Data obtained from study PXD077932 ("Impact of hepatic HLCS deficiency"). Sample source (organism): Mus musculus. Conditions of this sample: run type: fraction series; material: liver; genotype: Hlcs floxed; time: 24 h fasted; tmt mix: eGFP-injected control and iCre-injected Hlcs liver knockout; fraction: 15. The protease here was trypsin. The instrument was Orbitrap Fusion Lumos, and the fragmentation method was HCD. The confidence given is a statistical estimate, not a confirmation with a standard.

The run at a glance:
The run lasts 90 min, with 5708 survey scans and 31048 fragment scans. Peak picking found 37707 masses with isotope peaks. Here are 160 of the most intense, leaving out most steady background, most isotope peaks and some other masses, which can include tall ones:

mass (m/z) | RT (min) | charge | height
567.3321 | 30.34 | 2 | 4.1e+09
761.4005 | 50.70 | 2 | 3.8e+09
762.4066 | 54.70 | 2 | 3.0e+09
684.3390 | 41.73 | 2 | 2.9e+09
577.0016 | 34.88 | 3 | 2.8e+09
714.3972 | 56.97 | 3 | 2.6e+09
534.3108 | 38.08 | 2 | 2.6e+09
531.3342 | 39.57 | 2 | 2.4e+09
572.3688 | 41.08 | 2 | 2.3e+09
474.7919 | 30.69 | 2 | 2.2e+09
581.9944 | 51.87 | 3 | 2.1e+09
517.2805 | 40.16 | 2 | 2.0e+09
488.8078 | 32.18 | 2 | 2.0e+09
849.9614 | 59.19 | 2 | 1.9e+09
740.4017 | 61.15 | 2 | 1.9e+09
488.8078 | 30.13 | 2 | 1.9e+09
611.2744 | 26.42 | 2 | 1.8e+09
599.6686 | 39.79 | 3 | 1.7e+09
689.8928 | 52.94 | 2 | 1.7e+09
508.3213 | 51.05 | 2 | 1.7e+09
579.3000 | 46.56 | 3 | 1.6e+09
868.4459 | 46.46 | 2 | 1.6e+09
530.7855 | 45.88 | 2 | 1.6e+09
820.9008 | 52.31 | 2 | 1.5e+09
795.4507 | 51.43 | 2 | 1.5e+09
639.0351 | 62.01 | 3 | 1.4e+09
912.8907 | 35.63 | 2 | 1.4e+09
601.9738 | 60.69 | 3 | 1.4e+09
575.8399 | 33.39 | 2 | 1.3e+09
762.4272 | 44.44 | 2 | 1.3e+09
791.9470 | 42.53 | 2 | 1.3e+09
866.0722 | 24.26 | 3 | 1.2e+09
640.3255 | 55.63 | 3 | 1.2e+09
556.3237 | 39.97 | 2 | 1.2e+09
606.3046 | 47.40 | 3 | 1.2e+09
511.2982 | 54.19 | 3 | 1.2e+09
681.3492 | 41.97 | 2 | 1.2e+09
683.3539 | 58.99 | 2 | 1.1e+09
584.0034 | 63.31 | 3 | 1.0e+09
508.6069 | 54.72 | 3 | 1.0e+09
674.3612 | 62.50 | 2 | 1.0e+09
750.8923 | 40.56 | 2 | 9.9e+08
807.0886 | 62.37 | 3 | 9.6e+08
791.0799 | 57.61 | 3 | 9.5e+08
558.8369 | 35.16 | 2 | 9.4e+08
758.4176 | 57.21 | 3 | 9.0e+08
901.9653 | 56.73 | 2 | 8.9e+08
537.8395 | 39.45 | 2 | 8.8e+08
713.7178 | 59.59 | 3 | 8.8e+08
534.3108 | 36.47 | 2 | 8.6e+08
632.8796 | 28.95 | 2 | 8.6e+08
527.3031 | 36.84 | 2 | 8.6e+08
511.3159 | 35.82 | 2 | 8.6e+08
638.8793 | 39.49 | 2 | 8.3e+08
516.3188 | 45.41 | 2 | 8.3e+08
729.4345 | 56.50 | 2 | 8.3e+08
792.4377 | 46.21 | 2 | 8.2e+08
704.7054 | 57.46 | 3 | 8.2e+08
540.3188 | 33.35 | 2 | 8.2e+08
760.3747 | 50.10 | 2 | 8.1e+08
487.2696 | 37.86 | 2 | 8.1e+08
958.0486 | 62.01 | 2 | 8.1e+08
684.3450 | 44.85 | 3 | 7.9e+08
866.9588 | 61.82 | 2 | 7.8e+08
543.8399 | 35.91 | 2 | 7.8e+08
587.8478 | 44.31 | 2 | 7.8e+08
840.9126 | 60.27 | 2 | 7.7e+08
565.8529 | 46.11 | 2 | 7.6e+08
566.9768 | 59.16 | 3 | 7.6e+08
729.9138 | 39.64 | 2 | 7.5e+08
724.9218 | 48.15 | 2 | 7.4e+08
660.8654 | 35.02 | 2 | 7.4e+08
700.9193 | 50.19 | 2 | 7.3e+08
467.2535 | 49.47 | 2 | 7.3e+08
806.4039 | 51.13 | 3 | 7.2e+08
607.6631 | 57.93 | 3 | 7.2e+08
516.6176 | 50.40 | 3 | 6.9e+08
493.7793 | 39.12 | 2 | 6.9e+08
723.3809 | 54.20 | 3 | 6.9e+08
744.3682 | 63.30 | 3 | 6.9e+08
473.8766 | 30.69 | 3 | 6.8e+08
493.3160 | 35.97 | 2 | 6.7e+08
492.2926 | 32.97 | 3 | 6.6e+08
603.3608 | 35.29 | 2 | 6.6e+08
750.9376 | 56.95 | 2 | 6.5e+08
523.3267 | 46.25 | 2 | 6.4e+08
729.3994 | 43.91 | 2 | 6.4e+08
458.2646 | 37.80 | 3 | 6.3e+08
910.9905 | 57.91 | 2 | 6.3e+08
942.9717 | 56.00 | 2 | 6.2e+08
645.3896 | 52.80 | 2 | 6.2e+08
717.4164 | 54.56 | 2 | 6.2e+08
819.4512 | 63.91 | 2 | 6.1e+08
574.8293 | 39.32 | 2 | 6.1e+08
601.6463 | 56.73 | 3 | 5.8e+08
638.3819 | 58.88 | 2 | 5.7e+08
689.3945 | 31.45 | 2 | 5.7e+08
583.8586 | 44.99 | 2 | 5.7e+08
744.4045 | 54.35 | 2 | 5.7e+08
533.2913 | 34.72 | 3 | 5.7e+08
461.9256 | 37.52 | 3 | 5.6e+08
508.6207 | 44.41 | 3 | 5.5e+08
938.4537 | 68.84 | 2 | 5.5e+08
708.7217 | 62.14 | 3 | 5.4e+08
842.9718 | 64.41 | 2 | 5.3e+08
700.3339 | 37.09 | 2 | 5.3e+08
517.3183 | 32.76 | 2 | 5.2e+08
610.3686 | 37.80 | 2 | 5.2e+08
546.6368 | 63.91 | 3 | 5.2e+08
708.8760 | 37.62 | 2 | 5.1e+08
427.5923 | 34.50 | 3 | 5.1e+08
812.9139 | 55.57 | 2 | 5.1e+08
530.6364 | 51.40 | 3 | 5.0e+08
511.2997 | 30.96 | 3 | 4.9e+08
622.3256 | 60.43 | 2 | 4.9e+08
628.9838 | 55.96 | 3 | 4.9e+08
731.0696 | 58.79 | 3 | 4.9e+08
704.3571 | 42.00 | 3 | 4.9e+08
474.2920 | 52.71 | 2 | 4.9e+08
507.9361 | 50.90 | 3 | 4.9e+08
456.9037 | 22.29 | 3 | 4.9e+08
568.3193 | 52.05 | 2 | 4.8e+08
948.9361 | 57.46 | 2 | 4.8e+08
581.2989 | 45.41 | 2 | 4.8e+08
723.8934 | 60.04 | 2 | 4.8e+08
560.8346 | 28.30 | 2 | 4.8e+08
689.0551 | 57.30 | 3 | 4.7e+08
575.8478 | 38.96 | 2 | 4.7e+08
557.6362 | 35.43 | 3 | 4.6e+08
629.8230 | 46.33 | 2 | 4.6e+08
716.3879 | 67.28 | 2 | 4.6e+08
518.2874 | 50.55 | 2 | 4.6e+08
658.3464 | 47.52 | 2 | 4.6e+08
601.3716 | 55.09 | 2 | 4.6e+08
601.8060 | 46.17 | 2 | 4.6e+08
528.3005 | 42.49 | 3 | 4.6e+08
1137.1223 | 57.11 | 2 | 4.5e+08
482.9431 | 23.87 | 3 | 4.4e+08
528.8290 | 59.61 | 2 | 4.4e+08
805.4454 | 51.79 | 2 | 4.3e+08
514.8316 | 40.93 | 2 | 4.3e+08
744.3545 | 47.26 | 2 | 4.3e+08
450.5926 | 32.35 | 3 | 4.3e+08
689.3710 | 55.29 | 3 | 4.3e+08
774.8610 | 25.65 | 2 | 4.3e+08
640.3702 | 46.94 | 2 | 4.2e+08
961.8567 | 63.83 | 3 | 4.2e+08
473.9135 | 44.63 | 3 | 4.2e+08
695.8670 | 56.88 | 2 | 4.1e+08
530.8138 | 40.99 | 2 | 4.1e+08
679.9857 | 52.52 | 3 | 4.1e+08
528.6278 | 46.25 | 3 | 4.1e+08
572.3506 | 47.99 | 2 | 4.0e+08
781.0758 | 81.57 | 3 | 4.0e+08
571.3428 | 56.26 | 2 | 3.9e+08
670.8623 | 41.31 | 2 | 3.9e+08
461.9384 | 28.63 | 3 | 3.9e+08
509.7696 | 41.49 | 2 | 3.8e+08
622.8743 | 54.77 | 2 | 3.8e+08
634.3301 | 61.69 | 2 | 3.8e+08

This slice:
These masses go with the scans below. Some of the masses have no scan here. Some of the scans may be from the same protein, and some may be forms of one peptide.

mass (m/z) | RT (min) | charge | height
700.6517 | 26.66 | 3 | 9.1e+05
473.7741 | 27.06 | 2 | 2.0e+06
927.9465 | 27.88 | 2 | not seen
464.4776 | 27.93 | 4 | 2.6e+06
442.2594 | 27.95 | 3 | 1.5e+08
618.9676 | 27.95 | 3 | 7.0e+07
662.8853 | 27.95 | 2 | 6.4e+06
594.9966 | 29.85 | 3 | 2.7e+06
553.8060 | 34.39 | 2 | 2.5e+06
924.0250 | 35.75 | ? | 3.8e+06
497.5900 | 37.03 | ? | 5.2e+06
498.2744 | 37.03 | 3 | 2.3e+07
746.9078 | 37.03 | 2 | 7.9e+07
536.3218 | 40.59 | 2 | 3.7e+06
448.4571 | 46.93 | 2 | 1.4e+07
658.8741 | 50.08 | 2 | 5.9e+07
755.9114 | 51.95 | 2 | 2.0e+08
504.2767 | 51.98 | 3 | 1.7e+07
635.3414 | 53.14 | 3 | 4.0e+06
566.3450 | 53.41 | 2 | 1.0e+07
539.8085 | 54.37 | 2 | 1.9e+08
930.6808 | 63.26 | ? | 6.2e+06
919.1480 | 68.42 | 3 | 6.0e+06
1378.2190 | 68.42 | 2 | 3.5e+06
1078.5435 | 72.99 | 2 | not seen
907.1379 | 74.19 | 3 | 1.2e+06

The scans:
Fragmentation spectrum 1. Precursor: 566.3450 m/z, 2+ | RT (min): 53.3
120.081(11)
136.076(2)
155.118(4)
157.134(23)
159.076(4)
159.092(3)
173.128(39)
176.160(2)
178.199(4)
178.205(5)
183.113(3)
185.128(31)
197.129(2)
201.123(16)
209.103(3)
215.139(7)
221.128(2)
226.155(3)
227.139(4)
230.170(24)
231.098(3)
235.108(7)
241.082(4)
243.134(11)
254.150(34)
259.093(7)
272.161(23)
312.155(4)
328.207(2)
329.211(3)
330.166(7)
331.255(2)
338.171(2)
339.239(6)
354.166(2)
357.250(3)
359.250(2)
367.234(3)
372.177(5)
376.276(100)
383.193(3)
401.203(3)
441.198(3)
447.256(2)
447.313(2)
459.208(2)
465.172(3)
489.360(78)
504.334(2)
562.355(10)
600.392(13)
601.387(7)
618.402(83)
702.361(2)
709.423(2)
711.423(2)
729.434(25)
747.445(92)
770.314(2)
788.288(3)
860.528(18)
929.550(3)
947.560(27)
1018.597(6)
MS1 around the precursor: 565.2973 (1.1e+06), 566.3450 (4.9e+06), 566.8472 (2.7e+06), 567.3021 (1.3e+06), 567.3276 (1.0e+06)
Assignments: 376.276 y1, 618.402 y3, 489.360 y2, 173.128 a2, 185.128 internal-IA, 230.170 whole tag, 157.134 internal-IA-28, 201.123 b2, 600.392 y3-18, 243.134 internal-EI, 330.166 b3, 215.139 internal-EI-28, 1018.597 y7, 312.155 b3-18, 183.113 b2-18, 401.203 internal-SEIA, 359.250 y1-17
Call: LSEIAELK[+229.1629]
Reliability: 95%
From: Spectrin alpha chain, erythrocytic 1 (Spta1, P08032)

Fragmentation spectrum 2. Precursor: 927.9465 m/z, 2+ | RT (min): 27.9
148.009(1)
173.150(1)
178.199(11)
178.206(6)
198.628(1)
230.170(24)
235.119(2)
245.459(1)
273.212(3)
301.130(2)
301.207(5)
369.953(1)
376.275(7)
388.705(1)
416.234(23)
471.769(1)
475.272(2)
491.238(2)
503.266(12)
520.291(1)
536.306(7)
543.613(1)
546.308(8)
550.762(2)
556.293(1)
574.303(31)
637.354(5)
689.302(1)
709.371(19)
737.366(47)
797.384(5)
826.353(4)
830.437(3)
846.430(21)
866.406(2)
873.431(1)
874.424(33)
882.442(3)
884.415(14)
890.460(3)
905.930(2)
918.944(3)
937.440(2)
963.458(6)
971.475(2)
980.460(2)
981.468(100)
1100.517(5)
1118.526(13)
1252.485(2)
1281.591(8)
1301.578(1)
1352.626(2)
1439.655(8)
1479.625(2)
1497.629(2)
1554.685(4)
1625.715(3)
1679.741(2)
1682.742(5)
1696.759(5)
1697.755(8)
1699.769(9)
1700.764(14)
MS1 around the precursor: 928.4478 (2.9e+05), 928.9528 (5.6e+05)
Assignments: 981.468 y6, 737.366 b5, 874.424 b6, 574.303 b4, 230.170 whole tag, 416.234 b2, 846.430 a6, 709.371 a5, 884.415 y5, 1118.526 y7, 503.266 b3, 546.308 a4, 1281.591 y8, 1439.655 y10, 536.306 y2, 376.275 y1, 963.458 y6-18, 1100.517 y7-18, 637.354 y3, 301.207 b1, 797.384 y4, 1554.685 y11, 918.944 precursor-18^2+, 273.212 a1, 550.762 y7-18^2+, 971.475 b7, 1352.626 y9, 235.119 internal-HP, 866.406 y5-18, 475.272 a3, 1479.625 b11, 491.238 y6^2+, 301.130 internal-YH, 556.293 b4-18, 1301.578 b10-18
Call: [+229.1629]-ADSAYHPSC[+57.0215]TC[+57.0215]K[+229.1629]
Reliability: 99%
From: Choline dehydrogenase, mitochondrial (Chdh, Q8BJ64)

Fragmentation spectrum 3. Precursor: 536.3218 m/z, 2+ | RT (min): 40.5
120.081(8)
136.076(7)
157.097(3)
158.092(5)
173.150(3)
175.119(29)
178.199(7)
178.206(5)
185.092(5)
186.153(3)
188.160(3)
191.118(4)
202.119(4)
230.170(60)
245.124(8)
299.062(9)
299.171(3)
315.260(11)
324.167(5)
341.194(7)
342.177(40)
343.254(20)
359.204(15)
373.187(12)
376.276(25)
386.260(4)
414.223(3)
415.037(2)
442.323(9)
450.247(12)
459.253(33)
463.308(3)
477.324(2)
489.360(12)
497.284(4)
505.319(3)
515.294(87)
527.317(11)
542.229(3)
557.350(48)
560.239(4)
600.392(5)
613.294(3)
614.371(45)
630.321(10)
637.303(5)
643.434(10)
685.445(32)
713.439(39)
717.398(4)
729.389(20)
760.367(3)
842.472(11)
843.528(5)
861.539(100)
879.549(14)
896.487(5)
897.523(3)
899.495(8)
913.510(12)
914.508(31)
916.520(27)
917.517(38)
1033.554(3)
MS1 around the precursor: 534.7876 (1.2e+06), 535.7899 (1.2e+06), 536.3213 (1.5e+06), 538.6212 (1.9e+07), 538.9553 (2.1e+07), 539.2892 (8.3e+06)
Assignments: 515.294 y5, 230.170 whole tag, 557.350 b3, 614.371 b4, 342.177 y3-17, 713.439 b5, 685.445 a5, 175.119 y1, 343.254 b1, 729.389 y7, 359.204 y3, 527.317 precursor-18^2+, 315.260 a1, 630.321 y6, 442.323 b2, 245.124 y2-17, 341.194 y3-18, 185.092 internal-PS, 158.092 y1-17, 497.284 y5-18, 157.097 internal-GV, 897.523 b7, 613.294 y6-17
Call: [+229.1629]-LVDGVPSR
Reliability: 99%
From: Anti-colorectal carcinoma light chain (Q7TS98)

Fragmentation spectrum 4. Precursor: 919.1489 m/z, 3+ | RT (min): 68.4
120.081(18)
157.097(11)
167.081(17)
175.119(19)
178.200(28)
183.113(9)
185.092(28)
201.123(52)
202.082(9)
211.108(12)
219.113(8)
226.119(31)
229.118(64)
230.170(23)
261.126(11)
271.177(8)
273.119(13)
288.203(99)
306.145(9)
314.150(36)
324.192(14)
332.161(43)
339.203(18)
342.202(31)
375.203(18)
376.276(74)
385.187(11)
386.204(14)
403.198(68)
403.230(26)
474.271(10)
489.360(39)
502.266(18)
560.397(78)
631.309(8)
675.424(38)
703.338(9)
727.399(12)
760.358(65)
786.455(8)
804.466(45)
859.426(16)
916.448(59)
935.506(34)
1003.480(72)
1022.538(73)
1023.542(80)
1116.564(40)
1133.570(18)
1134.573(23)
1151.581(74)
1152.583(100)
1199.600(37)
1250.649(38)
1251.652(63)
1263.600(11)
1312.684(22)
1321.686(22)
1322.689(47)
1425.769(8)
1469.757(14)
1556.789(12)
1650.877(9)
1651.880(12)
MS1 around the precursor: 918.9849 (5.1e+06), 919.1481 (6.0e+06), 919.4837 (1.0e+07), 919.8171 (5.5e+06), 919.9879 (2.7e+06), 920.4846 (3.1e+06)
Assignments: 288.203 y2, 1023.542 b11-18, 1003.480 y10, 760.358 y7, 229.118 b2, 916.448 y9, 201.123 a2, 1116.564 y11, 1199.600 y12-64, 342.202 b3, 403.230 y3, 1312.684 y13-64, 175.119 y1, 502.266 internal-QLLM[+15.9949], 339.203 internal-PQL, 859.426 y8, 386.204 y3-17, 324.192 b3-18, 273.119 internal-SGGA, 727.399 b8, 1651.880 y16-64 isotope, 211.108 b2-18, 1263.600 y12, 703.338 y6, 202.082 internal-SGG, 1650.877 y16-64, 1425.769 y14-64, 271.177 y2-17
Call: EVILSGGAINSPQLLM[+15.9949]LSGVGNADDLR
Reliability: 99%
From: Choline dehydrogenase, mitochondrial (Chdh, Q8BJ64)

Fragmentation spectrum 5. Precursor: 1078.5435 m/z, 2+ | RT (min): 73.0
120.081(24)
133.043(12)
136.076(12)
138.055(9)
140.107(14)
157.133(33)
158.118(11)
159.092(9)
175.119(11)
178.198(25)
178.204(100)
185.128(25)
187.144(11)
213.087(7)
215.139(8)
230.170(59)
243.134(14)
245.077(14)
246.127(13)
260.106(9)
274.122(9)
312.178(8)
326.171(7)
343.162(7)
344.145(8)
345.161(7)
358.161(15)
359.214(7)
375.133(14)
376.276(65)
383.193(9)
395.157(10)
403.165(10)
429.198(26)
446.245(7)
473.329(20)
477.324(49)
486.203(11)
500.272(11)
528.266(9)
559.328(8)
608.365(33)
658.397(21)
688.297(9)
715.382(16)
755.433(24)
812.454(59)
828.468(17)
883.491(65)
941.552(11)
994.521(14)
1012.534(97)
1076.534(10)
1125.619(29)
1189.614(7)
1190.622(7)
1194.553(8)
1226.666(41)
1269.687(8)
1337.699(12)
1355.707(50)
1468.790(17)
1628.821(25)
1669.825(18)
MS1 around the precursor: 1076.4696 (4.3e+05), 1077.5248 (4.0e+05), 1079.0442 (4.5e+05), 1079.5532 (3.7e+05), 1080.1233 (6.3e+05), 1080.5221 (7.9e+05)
Assignments: 1012.534 y7, 376.276 y1, 883.491 y6, 230.170 whole tag, 812.454 y5, 1355.707 y10, 477.324 y2, 1226.666 y9, 157.133 a2, 608.365 y3, 1125.619 y8, 429.198 b4, 1628.821 y12, 185.128 b2, 120.081 F immonium, 755.433 y4, 1468.790 y11, 358.161 internal-LED, 243.134 internal-LE, 375.133 internal-DVC[+57.0215], 994.521 y7-18, 245.077 internal-ED, 246.127 internal-C[+57.0215]I-28, 1337.699 y10-18, 133.043 C(cam) immonium, 187.144 internal-TI-28, 500.272 a5, 403.165 internal-C[+57.0215]IE, 274.122 internal-C[+57.0215]I, 688.297 b6, 260.106 internal-VC[+57.0215], 528.266 b5, 215.139 internal-TI, 344.145 internal-EDV
Call: ALEDVC[+57.0215]IETIEAGFMTK[+229.1629]
Reliability: 99%
From: Isocitrate dehydrogenase [NADP] cytoplasmic (Idh1, O88844)

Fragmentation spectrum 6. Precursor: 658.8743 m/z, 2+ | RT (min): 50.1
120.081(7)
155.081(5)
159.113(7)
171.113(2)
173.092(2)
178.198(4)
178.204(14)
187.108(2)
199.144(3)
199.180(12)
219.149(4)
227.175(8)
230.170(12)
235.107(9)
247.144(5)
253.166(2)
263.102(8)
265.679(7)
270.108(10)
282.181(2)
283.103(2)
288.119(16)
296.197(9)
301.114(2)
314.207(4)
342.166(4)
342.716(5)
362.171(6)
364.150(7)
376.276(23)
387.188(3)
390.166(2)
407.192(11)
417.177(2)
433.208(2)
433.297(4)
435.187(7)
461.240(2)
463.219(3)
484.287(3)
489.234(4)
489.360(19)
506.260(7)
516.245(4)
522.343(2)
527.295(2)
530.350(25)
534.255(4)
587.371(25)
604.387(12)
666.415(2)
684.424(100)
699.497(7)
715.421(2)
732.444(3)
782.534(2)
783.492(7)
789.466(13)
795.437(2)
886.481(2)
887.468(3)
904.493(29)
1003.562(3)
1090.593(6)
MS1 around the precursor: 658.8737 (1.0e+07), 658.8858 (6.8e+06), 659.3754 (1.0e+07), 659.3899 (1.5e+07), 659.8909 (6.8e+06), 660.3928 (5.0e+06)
Assignments: 684.424 y5, 587.371 y4, 530.350 y3, 376.276 y1, 288.119 b3, 230.170 whole tag, 407.192 a4, 270.108 b3-18, 296.197 internal-VVP, 235.107 internal-DF-28, 263.102 internal-DF, 783.492 y6, 364.150 internal-TDF, 506.260 a5, 435.187 b4, 120.081 F immonium, 362.171 internal-DFV, 342.716 y5^2+, 155.081 b2-18, 247.144 internal-FV, 534.255 b5, 219.149 internal-FV-28, 433.297 y2, 516.245 b5-18, 463.219 internal-TDFV, 199.144 internal-VV, 461.240 internal-DFVV, 173.092 b2, 417.177 b4-18
Call: ATDFVVPGPGK[+229.1629]
Reliability: 99%
From: Isocitrate dehydrogenase [NADP] cytoplasmic (Idh1, O88844)

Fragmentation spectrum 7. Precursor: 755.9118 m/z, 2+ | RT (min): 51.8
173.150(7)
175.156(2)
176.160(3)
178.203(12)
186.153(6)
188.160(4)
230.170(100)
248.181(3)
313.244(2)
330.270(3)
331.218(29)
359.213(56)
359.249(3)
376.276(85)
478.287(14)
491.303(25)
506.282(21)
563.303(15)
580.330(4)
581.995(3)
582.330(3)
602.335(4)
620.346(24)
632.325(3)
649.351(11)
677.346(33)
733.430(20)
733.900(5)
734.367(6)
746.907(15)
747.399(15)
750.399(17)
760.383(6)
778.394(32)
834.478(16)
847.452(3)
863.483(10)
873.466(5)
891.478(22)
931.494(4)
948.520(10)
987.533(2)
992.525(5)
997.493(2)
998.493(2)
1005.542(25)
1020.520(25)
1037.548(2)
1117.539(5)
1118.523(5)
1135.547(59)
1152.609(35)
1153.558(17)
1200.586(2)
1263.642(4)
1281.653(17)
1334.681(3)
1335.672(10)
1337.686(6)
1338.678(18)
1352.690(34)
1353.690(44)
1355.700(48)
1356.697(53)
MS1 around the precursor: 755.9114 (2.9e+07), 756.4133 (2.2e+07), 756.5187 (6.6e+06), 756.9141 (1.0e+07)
Assignments: 230.170 whole tag, 376.276 y1, 1135.547 b8, 359.213 b1, 1152.609 y8, 677.346 b4, 778.394 b5, 331.218 a1, 1020.520 b7, 491.303 y2, 1005.542 y7, 620.346 y3, 891.478 b6, 506.282 b2, 733.430 y4, 750.399 a5, 834.478 y5, 747.399 precursor-17^2+, 563.303 b3, 746.907 precursor-18^2+, 478.287 a2, 649.351 a4, 863.483 a6, 948.520 y6, 760.383 b5-18, 992.525 a7, 873.466 b6-18, 1118.523 b8-17, 1117.539 b8-18, 602.335 y3-18, 931.494 y6-17, 359.249 y1-17, 987.533 y7-18
Call: [+229.1629]-EFGNTLEDK[+229.1629]
Reliability: 99%
From: Apolipoprotein C-I (Apoc1, P34928)

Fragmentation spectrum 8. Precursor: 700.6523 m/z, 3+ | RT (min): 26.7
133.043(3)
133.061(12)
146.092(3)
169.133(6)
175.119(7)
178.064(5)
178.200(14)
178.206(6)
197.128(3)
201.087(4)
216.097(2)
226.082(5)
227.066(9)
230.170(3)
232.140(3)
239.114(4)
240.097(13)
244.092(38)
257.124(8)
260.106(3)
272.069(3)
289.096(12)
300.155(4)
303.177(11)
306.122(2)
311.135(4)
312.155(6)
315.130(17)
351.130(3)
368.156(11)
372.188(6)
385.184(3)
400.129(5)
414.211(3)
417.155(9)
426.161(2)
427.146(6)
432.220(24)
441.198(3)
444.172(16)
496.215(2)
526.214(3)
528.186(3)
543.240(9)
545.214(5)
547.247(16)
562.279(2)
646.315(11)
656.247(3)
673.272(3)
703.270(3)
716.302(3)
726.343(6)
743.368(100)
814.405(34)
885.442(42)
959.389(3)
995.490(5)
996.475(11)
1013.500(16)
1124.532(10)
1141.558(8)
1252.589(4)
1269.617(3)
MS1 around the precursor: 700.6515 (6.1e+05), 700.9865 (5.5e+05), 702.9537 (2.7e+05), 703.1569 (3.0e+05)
Assignments: 743.368 y7, 885.442 y9, 244.092 b2, 814.405 y8, 432.220 y4, 315.130 b3, 547.247 y5, 444.172 b4, 1013.500 y10, 289.096 internal-C[+57.0215]Q, 646.315 y6, 996.475 y10-17, 303.177 y3, 1124.532 y11-17, 227.066 b2-17, 417.155 internal-C[+57.0215]QQ, 543.240 b5, 257.124 internal-QQ, 1141.558 y11, 175.119 y1, 312.155 internal-PVD, 372.188 y7^2+, 169.133 internal-PV-28, 726.343 y7-17, 427.146 b4-17, 995.490 y10-18, 545.214 internal-C[+57.0215]QQQ, 226.082 b2-18, 201.087 internal-AE, 1252.589 y12-17, 300.155 internal-AEV, 260.106 internal-VC[+57.0215], 385.184 internal-QQQ, 441.198 internal-PVDE, 959.389 b8, 1269.617 y12, 197.128 internal-PV, 133.043 C(cam) immonium, 703.270 b6, 526.214 b5-17, 232.140 y2, 414.211 y4-18, 216.097 a2, 426.161 b4-18, 562.279 y11-18^2+
Call: DQAEVC[+57.0215]QQQQAAPVDEAGR
Reliability: 99%
From: Spectrin alpha chain, erythrocytic 1 (Spta1, P08032)

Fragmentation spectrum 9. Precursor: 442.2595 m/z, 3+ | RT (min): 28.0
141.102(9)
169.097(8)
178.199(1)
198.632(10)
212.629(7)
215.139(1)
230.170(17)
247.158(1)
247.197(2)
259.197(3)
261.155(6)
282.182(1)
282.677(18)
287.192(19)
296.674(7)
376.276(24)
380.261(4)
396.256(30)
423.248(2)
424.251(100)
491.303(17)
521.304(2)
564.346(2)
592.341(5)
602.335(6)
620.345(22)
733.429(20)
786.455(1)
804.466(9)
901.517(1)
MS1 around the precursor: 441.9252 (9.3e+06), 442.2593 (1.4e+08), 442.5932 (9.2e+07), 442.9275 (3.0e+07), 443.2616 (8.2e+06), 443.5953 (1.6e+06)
Assignments: 424.251 b2, 396.256 a2, 376.276 y1, 620.345 y3, 733.429 y4, 287.192 b1, 230.170 whole tag, 491.303 y2, 141.102 internal-PA-28, 804.466 y5, 169.097 internal-PA, 296.674 b4^2+, 212.629 b2^2+, 261.155 b3^2+, 602.335 y3-18, 592.341 b4, 259.197 a1, 564.346 a4, 521.304 b3, 901.517 y6, 282.182 internal-PAL, 786.455 y5-18
Call: [+229.1629]-GHPALEDK[+229.1629]
Reliability: 99%
From: Choline dehydrogenase, mitochondrial (Chdh, Q8BJ64)

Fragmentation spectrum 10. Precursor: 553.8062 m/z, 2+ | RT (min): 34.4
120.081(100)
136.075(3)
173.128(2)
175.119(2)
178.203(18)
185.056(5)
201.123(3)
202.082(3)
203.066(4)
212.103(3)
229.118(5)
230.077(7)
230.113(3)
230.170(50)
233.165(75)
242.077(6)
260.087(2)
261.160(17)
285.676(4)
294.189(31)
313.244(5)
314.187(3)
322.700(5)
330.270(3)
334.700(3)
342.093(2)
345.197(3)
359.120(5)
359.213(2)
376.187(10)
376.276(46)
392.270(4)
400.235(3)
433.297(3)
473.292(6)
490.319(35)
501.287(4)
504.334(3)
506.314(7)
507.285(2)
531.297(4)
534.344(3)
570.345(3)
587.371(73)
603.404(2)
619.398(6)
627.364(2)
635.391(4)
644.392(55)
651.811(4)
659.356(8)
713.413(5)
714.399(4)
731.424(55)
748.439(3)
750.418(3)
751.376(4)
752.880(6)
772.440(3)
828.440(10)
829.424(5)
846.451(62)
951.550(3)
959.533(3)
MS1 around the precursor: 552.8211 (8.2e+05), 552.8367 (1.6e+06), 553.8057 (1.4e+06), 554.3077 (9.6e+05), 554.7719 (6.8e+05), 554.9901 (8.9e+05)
Assignments: 120.081 F immonium, 233.165 a2, 587.371 y3, 846.451 y6, 644.392 y4, 731.424 y5, 230.170 whole tag, 376.276 y1, 490.319 y2, 261.160 b2, 376.187 b3, 828.440 y6-18, 242.077 internal-DSG-18, 473.292 y2-17, 229.118 internal-LD, 322.700 y4^2+, 829.424 y6-17, 713.413 y5-18, 185.056 internal-DS-18, 203.066 internal-DS, 714.399 y5-17, 570.345 y3-17, 201.123 internal-LD-28, 959.533 y7, 212.103 internal-PN, 314.187 y4-17^2+, 627.364 y4-17, 260.087 internal-DSG
Call: FLDSGPNK[+229.1629]
Reliability: 99%
From: Dual E2 ubiquitin-conjugating enzyme/E3 ubiquitin-protein ligase BIRC6 (Birc6, O88738)

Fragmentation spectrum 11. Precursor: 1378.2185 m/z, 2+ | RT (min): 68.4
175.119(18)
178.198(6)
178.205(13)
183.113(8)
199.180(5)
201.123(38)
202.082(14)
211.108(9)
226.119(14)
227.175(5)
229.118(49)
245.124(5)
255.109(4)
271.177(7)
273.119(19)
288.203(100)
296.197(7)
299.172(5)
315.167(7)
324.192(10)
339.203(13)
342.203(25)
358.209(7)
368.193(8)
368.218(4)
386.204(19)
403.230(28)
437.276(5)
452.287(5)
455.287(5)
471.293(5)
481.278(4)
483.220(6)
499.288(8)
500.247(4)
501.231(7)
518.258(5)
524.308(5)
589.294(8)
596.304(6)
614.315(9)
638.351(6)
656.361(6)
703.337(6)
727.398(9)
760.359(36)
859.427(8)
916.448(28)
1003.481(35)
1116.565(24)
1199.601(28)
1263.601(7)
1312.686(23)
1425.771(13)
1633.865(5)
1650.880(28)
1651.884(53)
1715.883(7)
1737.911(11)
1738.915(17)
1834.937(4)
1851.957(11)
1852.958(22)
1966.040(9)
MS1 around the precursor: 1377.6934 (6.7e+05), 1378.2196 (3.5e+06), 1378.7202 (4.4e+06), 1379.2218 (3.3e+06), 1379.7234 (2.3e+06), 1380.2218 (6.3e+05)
The same neutral mass as scan 4, in a different charge state and at about the same time. Recurring here: scan 4's y3, y6, y7, y8, y9, y10, y11 and y12.
Assignments: 288.203 y2, 1651.884 y16-64 isotope, 229.118 b2, 201.123 a2, 760.359 y7, 1003.481 y10, 403.230 y3, 1199.601 y12-64, 916.448 y9, 1650.880 y16-64, 342.203 b3, 1116.565 y11, 1312.686 y13-64, 1852.958 y18-64 isotope, 386.204 y3-17, 273.119 internal-SGGA, 175.119 y1, 1738.915 y17-64 isotope, 202.082 internal-NS, 226.119 internal-PQ, 1425.771 y14-64, 339.203 internal-PQL, 1851.957 y18-64, 1737.911 y17-64, 324.192 b3-18, 727.398 b8, 211.108 b2-18, 589.294 y5, 859.427 y8, 1263.601 y12, 271.177 y2-17, 501.231 y4-17, 315.167 internal-INS, 703.337 y6, 638.351 b7-18, 656.361 b7, 437.276 b4-18, 227.175 internal-IL, 299.172 internal-AIN, 452.287 internal-PQLL, 518.258 y4, 199.180 internal-IL-28, 455.287 b4, 524.308 b5-18, 500.247 y4-18
Call: EVILSGGAINSPQLLM[+15.9949]LSGVGNADDLR
Reliability: 99%
From: Choline dehydrogenase, mitochondrial (Chdh, Q8BJ64)

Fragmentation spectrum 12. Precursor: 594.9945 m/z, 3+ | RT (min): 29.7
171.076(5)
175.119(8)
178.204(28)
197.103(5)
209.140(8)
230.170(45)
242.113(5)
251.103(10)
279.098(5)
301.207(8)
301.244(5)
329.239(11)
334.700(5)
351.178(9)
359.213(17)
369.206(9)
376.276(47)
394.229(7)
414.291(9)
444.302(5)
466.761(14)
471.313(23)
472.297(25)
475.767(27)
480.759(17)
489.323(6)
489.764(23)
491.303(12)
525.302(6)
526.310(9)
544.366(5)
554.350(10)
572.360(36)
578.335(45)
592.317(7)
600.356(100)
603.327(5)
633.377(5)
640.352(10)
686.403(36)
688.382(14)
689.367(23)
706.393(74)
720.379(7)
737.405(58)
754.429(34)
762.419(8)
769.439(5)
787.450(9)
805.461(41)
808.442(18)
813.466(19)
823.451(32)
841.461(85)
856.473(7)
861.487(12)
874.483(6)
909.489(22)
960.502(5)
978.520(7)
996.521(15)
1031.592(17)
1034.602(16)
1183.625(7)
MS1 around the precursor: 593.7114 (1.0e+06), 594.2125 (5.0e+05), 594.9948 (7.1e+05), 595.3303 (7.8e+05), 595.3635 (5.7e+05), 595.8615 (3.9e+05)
Assignments: 600.356 b3, 841.461 b6, 706.393 y4, 737.405 b5-17, 376.276 y1, 230.170 whole tag, 578.335 y3, 805.461 y5, 572.360 a3, 754.429 b5, 823.451 b6-18, 472.297 b2, 689.367 y4-17, 489.764 b7^2+, 813.466 a6, 359.213 b1, 480.759 b7-18^2+, 688.382 y4-18, 491.303 y2, 787.450 y5-18, 394.229 y5-18^2+, 592.317 y9^2+, 1183.625 y9, 978.520 b7, 242.113 internal-PGS, 444.302 a2, 603.327 b9^2+, 960.502 b7-18
Call: [+229.1629]-ELQPGSHVQSDK[+229.1629]
Reliability: 99%
From: Choline dehydrogenase, mitochondrial (Chdh, Q8BJ64)

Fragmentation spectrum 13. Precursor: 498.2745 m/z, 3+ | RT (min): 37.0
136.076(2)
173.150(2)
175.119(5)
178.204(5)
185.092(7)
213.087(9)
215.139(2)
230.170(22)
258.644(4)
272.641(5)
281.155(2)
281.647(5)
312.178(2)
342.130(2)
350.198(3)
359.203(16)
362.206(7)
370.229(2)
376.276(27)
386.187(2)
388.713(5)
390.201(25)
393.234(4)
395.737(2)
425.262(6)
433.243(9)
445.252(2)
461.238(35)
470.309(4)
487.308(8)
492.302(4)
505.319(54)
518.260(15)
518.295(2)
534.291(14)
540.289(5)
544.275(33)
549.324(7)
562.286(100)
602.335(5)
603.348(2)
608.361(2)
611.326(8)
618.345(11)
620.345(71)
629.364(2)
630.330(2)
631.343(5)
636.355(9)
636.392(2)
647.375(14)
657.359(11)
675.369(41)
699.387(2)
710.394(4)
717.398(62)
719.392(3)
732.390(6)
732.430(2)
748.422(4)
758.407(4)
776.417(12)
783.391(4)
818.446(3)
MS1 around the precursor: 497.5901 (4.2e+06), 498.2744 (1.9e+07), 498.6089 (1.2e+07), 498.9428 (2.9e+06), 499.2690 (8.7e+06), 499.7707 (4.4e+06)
Assignments: 562.286 b3, 620.345 y3, 717.398 y4, 505.319 y2, 675.369 b4, 461.238 b2, 544.275 b3-18, 376.276 y1, 390.201 b1, 230.170 whole tag, 359.203 y4^2+, 647.375 a4, 534.291 a3, 776.417 b5, 657.359 b4-18, 213.087 internal-PD, 433.243 a2, 487.308 y2-18, 185.092 internal-PD-28, 362.206 a1, 602.335 y3-18, 758.407 b5-18, 748.422 a5, 818.446 y5, 350.198 y4-18^2+, 699.387 y4-18, 215.139 internal-TI, 342.130 internal-PDE
Call: [+229.1629]-C[+57.0215]ATITPDEK[+229.1629]
Reliability: 99%
From: Isocitrate dehydrogenase [NADP] cytoplasmic (Idh1, O88844)
Apparently also in the isolation window: [+229.1629]-YVGSM[+15.9949]VADIHR, 3+, precursor 498.26. Ions: 175.119 y1, 312.178 y2, 425.262 y3, 492.302 b2, 540.289 y4, 549.324 b3, 611.326 y5, 636.355 b4, 710.394 y6, 783.391 b5

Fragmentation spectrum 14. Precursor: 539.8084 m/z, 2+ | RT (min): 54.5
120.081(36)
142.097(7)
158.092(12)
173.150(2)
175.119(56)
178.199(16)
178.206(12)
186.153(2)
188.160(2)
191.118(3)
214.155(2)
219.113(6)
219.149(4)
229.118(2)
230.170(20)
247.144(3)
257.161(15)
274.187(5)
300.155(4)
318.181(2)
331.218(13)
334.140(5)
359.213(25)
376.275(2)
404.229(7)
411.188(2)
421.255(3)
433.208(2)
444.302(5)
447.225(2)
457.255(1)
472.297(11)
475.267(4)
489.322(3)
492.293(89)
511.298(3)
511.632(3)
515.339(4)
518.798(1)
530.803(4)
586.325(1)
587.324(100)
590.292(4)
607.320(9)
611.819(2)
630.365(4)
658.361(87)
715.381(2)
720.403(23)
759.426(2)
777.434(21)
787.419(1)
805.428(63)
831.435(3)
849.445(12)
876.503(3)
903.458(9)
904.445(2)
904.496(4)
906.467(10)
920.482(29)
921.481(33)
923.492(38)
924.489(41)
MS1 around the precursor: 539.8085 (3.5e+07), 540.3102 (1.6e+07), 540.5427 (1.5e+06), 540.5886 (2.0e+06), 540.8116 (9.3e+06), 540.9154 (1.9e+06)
Assignments: 587.324 b3, 492.293 y4, 658.361 b4, 805.428 b5, 175.119 y1, 120.081 F immonium, 359.213 b1, 720.403 y6, 777.434 a5, 230.170 whole tag, 257.161 y2-17, 331.218 a1, 158.092 y1-17, 472.297 b2, 607.320 y5, 404.229 y3-17, 219.113 internal-AF, 274.187 y2, 444.302 a2, 334.140 internal-DAF, 630.365 a4, 904.496 b6, 300.155 internal-IDA, 530.803 precursor-18^2+, 475.267 y4-17, 219.149 internal-FV-28, 590.292 y5-17, 876.503 a6, 421.255 y3, 191.118 internal-AF-28, 247.144 internal-FV, 229.118 internal-ID, 318.181 internal-AFV, 433.208 internal-DAFV, 447.225 internal-IDAF, 787.419 b5-18
Call: [+229.1629]-EIDAFVR
Reliability: 99%
From: Choline dehydrogenase, mitochondrial (Chdh, Q8BJ64)

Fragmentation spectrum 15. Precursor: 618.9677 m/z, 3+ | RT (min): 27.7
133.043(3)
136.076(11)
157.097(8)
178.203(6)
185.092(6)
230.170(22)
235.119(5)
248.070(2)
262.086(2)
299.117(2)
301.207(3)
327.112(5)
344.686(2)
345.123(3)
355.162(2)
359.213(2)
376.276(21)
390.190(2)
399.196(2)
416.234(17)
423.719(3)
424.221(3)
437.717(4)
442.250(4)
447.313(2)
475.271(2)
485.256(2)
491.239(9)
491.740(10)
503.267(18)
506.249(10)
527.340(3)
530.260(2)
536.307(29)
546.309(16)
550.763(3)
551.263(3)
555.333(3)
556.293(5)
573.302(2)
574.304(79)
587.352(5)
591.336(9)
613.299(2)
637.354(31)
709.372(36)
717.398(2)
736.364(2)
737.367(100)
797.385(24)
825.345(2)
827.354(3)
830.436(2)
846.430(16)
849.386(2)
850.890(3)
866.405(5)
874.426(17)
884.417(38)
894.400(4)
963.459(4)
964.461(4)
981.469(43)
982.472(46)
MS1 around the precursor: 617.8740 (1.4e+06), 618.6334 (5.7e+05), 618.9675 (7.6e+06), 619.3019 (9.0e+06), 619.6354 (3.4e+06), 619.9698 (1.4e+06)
The same neutral mass as scan 2, at another charge and at about the same time. The peaks in common include scan 2's b6, y1, y2, y3, y4, y5, y6 and y6^2+.
Assignments: 737.367 b5, 574.304 b4, 982.472 y6 isotope, 981.469 y6, 884.417 y5, 709.372 a5, 637.354 y3, 536.307 y2, 797.385 y4, 230.170 whole tag, 376.276 y1, 503.267 b3, 416.234 b2, 874.426 b6, 546.309 a4, 846.430 a6, 136.076 Y immonium, 491.740 y6^2+ isotope, 491.239 y6^2+, 157.097 internal-PS-28, 185.092 internal-PS, 866.405 y5-18, 327.112 internal-PSC[+57.0215]-18, 235.119 internal-HP, 556.293 b4-18, 437.717 b6^2+, 964.461 y6-18 isotope, 963.459 y6-18, 551.263 y7-18^2+ isotope, 301.207 b1, 133.043 C(cam) immonium, 550.763 y7-18^2+, 345.123 internal-PSC[+57.0215], 475.271 a3, 399.196 y4^2+, 262.086 internal-C[+57.0215]T, 248.070 internal-SC[+57.0215], 390.190 y4-18^2+, 485.256 b3-18
Call: [+229.1629]-ADSAYHPSC[+57.0215]TC[+57.0215]K[+229.1629]
Reliability: 99%
From: Choline dehydrogenase, mitochondrial (Chdh, Q8BJ64)

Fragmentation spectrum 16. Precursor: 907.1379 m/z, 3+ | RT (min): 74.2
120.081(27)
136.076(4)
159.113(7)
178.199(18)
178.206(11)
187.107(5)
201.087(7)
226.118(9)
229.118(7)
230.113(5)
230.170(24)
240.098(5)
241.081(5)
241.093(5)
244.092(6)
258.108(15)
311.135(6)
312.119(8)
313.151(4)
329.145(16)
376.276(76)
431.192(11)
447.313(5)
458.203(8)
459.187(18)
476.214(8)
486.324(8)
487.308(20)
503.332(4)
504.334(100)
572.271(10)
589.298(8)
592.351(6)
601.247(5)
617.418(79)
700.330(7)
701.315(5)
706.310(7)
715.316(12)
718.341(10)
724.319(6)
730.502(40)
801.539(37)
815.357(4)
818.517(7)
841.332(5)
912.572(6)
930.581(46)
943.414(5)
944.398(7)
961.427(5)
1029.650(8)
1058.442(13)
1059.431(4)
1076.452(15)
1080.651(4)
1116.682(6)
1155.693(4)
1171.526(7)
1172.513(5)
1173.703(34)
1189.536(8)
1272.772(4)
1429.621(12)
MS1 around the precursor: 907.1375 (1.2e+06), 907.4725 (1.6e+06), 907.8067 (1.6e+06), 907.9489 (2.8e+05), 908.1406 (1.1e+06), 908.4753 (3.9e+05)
Assignments: 504.334 y2, 617.418 y3, 376.276 y1, 930.581 y6, 730.502 y4, 801.539 y5, 1173.703 y9, 120.081 F immonium, 230.170 whole tag, 487.308 y2-17, 459.187 b4-17, 329.145 b3, 258.108 b2, 1076.452 b9, 1058.442 b9-18, 1429.621 b13-18, 572.271 b5-17, 718.341 b6, 312.119 b3-17, 486.324 y2-18, 1029.650 y7, 589.298 b5, 476.214 b4, 1189.536 b10, 458.203 b4-18, 1171.526 b10-18, 944.398 b8-17, 159.113 internal-SV-28, 201.087 internal-EA, 229.118 internal-DL, 700.330 b6-18, 1116.682 y8, 244.092 internal-EN, 311.135 b3-18, 912.572 y6-18, 701.315 b6-17, 240.098 b2-18, 1172.513 b10-17, 230.113 a2, 187.107 internal-SV, 241.081 b2-17, 943.414 b8-18, 961.427 b8, 1272.772 y10, 815.357 b7-17, 1155.693 y9-18, 1059.431 b9-17
Call: QEAFLENEDLGNSVGSVEALLQK[+229.1629]
Reliability: 99%
From: Spectrin alpha chain, erythrocytic 1 (Spta1, P08032)

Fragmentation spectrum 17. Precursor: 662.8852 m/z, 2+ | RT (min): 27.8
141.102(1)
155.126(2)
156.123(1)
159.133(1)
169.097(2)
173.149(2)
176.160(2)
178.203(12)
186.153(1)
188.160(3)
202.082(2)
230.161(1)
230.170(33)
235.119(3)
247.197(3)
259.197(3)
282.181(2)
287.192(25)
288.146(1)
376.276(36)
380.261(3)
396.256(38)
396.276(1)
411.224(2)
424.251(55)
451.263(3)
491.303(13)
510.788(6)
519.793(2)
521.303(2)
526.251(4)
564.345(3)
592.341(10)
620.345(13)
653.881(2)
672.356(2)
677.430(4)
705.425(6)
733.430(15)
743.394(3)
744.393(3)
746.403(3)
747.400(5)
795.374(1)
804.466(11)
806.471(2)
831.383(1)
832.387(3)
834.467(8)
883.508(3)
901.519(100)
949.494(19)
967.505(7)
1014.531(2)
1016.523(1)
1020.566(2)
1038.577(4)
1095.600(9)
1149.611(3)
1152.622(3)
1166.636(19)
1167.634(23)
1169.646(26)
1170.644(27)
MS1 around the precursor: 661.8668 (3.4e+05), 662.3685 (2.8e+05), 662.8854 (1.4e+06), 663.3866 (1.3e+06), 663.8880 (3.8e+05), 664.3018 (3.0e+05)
The same neutral mass as scan 9, at another charge and at about the same time. Recurring here: that scan's b3, b4, y1, y2, y3, y4, y5 and y6.
Assignments: 901.519 y6, 424.251 b2, 396.256 a2, 376.276 y1, 230.170 whole tag, 287.192 b1, 949.494 b7, 733.430 y4, 491.303 y2, 620.345 y3, 804.466 y5, 592.341 b4, 834.467 b6, 705.425 b5, 510.788 y7-18^2+, 1038.577 y7, 677.430 a5, 526.251 internal-PALED, 235.119 internal-HP, 883.508 y6-18, 259.197 a1, 564.345 a4, 451.263 y6^2+, 1020.566 y7-18, 169.097 internal-PA, 521.303 b3, 653.881 precursor-18^2+, 282.181 internal-PAL, 806.471 a6, 519.793 y7^2+, 411.224 internal-PALE, 141.102 internal-PA-28
Call: [+229.1629]-GHPALEDK[+229.1629]
Reliability: 99%
From: Choline dehydrogenase, mitochondrial (Chdh, Q8BJ64)

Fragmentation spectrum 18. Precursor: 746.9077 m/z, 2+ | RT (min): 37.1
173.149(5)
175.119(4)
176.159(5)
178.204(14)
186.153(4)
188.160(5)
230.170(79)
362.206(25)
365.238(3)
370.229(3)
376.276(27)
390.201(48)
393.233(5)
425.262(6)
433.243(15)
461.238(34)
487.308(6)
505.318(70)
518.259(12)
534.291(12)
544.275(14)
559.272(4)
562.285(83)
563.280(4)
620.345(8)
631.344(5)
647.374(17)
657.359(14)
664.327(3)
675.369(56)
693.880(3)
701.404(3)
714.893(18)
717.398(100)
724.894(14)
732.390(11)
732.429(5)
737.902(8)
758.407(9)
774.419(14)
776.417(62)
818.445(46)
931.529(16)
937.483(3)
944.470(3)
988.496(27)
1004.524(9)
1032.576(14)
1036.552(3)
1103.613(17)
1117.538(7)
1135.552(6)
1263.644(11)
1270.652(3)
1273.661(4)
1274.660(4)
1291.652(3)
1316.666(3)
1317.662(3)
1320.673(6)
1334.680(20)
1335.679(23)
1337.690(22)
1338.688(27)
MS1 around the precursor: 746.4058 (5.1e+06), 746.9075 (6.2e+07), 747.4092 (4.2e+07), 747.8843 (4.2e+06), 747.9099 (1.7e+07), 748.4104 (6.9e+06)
Same neutral mass as scan 13, at another charge and at about the same time. Recurring here: that scan's b3, b4, b5, y1, y2, y3, y4 and y5.
Assignments: 717.398 y4, 562.285 b3, 230.170 whole tag, 505.318 y2, 776.417 b5, 675.369 b4, 390.201 b1, 818.445 y5, 461.238 b2, 988.496 b7, 376.276 y1, 362.206 a1, 1103.613 y8, 647.374 a4, 931.529 y6, 433.243 a2, 1032.576 y7, 544.275 b3-18, 657.359 b4-18, 534.291 a3, 758.407 b5-18, 737.902 precursor-18^2+, 620.345 y3, 1117.538 b8, 487.308 y2-18
Call: [+229.1629]-C[+57.0215]ATITPDEK[+229.1629]
Reliability: 99%
From: Isocitrate dehydrogenase [NADP] cytoplasmic (Idh1, O88844)

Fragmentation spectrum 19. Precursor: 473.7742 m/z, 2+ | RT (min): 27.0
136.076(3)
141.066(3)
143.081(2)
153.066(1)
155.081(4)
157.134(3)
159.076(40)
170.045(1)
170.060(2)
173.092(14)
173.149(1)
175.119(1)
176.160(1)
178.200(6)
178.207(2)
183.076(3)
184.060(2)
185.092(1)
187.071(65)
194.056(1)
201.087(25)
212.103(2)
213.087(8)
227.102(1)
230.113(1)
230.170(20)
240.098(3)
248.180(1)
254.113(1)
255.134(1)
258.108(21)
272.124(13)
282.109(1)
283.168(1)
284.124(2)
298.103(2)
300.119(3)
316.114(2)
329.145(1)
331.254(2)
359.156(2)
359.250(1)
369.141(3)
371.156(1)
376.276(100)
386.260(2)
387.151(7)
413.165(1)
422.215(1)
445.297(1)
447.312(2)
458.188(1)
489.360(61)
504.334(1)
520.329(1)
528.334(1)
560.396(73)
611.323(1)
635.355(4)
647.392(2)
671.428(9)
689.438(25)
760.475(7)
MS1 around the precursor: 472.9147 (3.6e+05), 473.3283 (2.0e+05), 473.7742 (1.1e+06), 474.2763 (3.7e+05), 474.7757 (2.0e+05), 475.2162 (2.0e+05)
Assignments: 376.276 y1, 560.396 y3, 187.071 b2, 489.360 y2, 159.076 a2, 689.438 y4, 201.087 internal-AE, 258.108 b3, 230.170 whole tag, 173.092 internal-AE-28, 272.124 internal-AAE, 671.428 y4-18, 760.475 y5, 387.151 b4, 369.141 b4-18, 240.098 b3-18, 183.076 internal-AE-18, 143.081 internal-AA, 359.156 a4, 359.250 y1-17, 458.188 b5, 254.113 internal-AAE-18, 230.113 a3
Call: DAAEAIK[+229.1629]
Reliability: 95%
From: Isocitrate dehydrogenase [NADP] cytoplasmic (Idh1, O88844)

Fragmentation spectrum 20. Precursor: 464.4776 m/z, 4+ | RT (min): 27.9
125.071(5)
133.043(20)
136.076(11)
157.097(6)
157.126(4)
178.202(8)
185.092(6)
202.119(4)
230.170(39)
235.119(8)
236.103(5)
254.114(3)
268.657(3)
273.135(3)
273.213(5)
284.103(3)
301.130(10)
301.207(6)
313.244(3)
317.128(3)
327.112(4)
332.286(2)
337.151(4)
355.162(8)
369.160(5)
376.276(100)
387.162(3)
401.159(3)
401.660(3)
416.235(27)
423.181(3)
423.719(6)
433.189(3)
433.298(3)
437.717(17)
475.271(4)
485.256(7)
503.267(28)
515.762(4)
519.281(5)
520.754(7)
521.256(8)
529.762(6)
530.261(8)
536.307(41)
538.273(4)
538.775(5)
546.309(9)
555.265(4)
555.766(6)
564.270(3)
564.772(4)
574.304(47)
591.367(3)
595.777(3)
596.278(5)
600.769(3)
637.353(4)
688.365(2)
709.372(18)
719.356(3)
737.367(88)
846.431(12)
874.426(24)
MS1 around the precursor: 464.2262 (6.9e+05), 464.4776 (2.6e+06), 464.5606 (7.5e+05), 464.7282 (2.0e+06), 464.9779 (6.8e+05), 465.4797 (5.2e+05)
The same neutral mass as scan 15, at another charge and at about the same time. Shared peaks include scan 15's b3, b4, b5, b6, b6^2+, y1, y2 and y3.
Assignments: 376.276 y1, 737.367 b5, 574.304 b4, 536.307 y2, 230.170 whole tag, 503.267 b3, 416.235 b2, 874.426 b6, 133.043 C(cam) immonium, 709.372 a5, 437.717 b6^2+, 846.431 a6, 136.076 Y immonium, 301.130 internal-YH, 546.309 a4, 521.256 b8-18^2+ isotope, 235.119 internal-HP, 530.261 b8^2+ isotope, 485.256 b3-18, 520.754 b8-18^2+, 529.762 b8^2+, 185.092 internal-PS, 301.207 b1, 157.097 internal-PS-28, 519.281 y2-17, 273.213 a1, 637.353 y3, 475.271 a3, 268.657 y2^2+, 273.135 internal-YH-28, 600.769 b9-18^2+, 719.356 b5-18
Call: [+229.1629]-ADSAYHPSC[+57.0215]TC[+57.0215]K[+229.1629]
Reliability: 99%
From: Choline dehydrogenase, mitochondrial (Chdh, Q8BJ64)

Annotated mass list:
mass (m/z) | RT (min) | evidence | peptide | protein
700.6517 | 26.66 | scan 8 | DQAEVC[+57.0215]QQQQAAPVDEAGR | Spta1
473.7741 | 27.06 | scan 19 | DAAEAIK[+229.1629] | Idh1
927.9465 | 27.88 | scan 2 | [+229.1629]-ADSAYHPSC[+57.0215]TC[+57.0215]K[+229.1629] | Chdh
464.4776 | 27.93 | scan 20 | [+229.1629]-ADSAYHPSC[+57.0215]TC[+57.0215]K[+229.1629] | Chdh
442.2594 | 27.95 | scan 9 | [+229.1629]-GHPALEDK[+229.1629] | Chdh
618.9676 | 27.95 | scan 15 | [+229.1629]-ADSAYHPSC[+57.0215]TC[+57.0215]K[+229.1629] | Chdh
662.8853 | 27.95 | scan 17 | [+229.1629]-GHPALEDK[+229.1629] | Chdh
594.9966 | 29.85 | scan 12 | [+229.1629]-ELQPGSHVQSDK[+229.1629] | Chdh
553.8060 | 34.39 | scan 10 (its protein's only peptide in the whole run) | FLDSGPNK[+229.1629] | Birc6 (rests on one peptide)
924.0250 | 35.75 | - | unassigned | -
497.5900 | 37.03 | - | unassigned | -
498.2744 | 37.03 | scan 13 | [+229.1629]-C[+57.0215]ATITPDEK[+229.1629] | Idh1
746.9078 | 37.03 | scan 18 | [+229.1629]-C[+57.0215]ATITPDEK[+229.1629] | Idh1
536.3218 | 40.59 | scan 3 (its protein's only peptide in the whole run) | [+229.1629]-LVDGVPSR | Anti-colorectal carcinoma light chain (Q7TS98) (rests on one peptide)
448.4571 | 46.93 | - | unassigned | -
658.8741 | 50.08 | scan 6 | ATDFVVPGPGK[+229.1629] | Idh1
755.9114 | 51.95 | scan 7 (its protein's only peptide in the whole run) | [+229.1629]-EFGNTLEDK[+229.1629] | Apoc1 (rests on one peptide)
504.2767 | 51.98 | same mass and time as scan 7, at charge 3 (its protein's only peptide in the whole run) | [+229.1629]-EFGNTLEDK[+229.1629] | Apoc1 (rests on one peptide)
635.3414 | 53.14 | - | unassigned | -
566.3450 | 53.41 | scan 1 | LSEIAELK[+229.1629] | Spta1
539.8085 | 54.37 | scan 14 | [+229.1629]-EIDAFVR | Chdh
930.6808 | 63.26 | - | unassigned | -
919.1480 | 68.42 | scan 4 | EVILSGGAINSPQLLM[+15.9949]LSGVGNADDLR | Chdh
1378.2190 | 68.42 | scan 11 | EVILSGGAINSPQLLM[+15.9949]LSGVGNADDLR | Chdh
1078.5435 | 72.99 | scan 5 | ALEDVC[+57.0215]IETIEAGFMTK[+229.1629] | Idh1
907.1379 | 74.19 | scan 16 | QEAFLENEDLGNSVGSVEALLQK[+229.1629] | Spta1

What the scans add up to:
- Scans 1, 8 and 16: 3 peptides of Spectrin alpha chain, erythrocytic 1 (Spta1, P08032). These scans cover residues 493-515, 958-976 and 1981-1988 of its 2415 residues.
- Scans 2, 4, 9, 11, 12, 14, 15, 17 and 20: 5 peptides of Choline dehydrogenase, mitochondrial (Chdh, Q8BJ64). These scans cover residues 293-319, 487-505, 508-519 and 575-582 of its 596 residues.
- Scans 5, 6, 13, 18 and 19: 4 peptides of Isocitrate dehydrogenase [NADP] cytoplasmic (Idh1, O88844). These scans cover residues 59-65, 73-81, 141-151 and 358-374 of its 414 residues.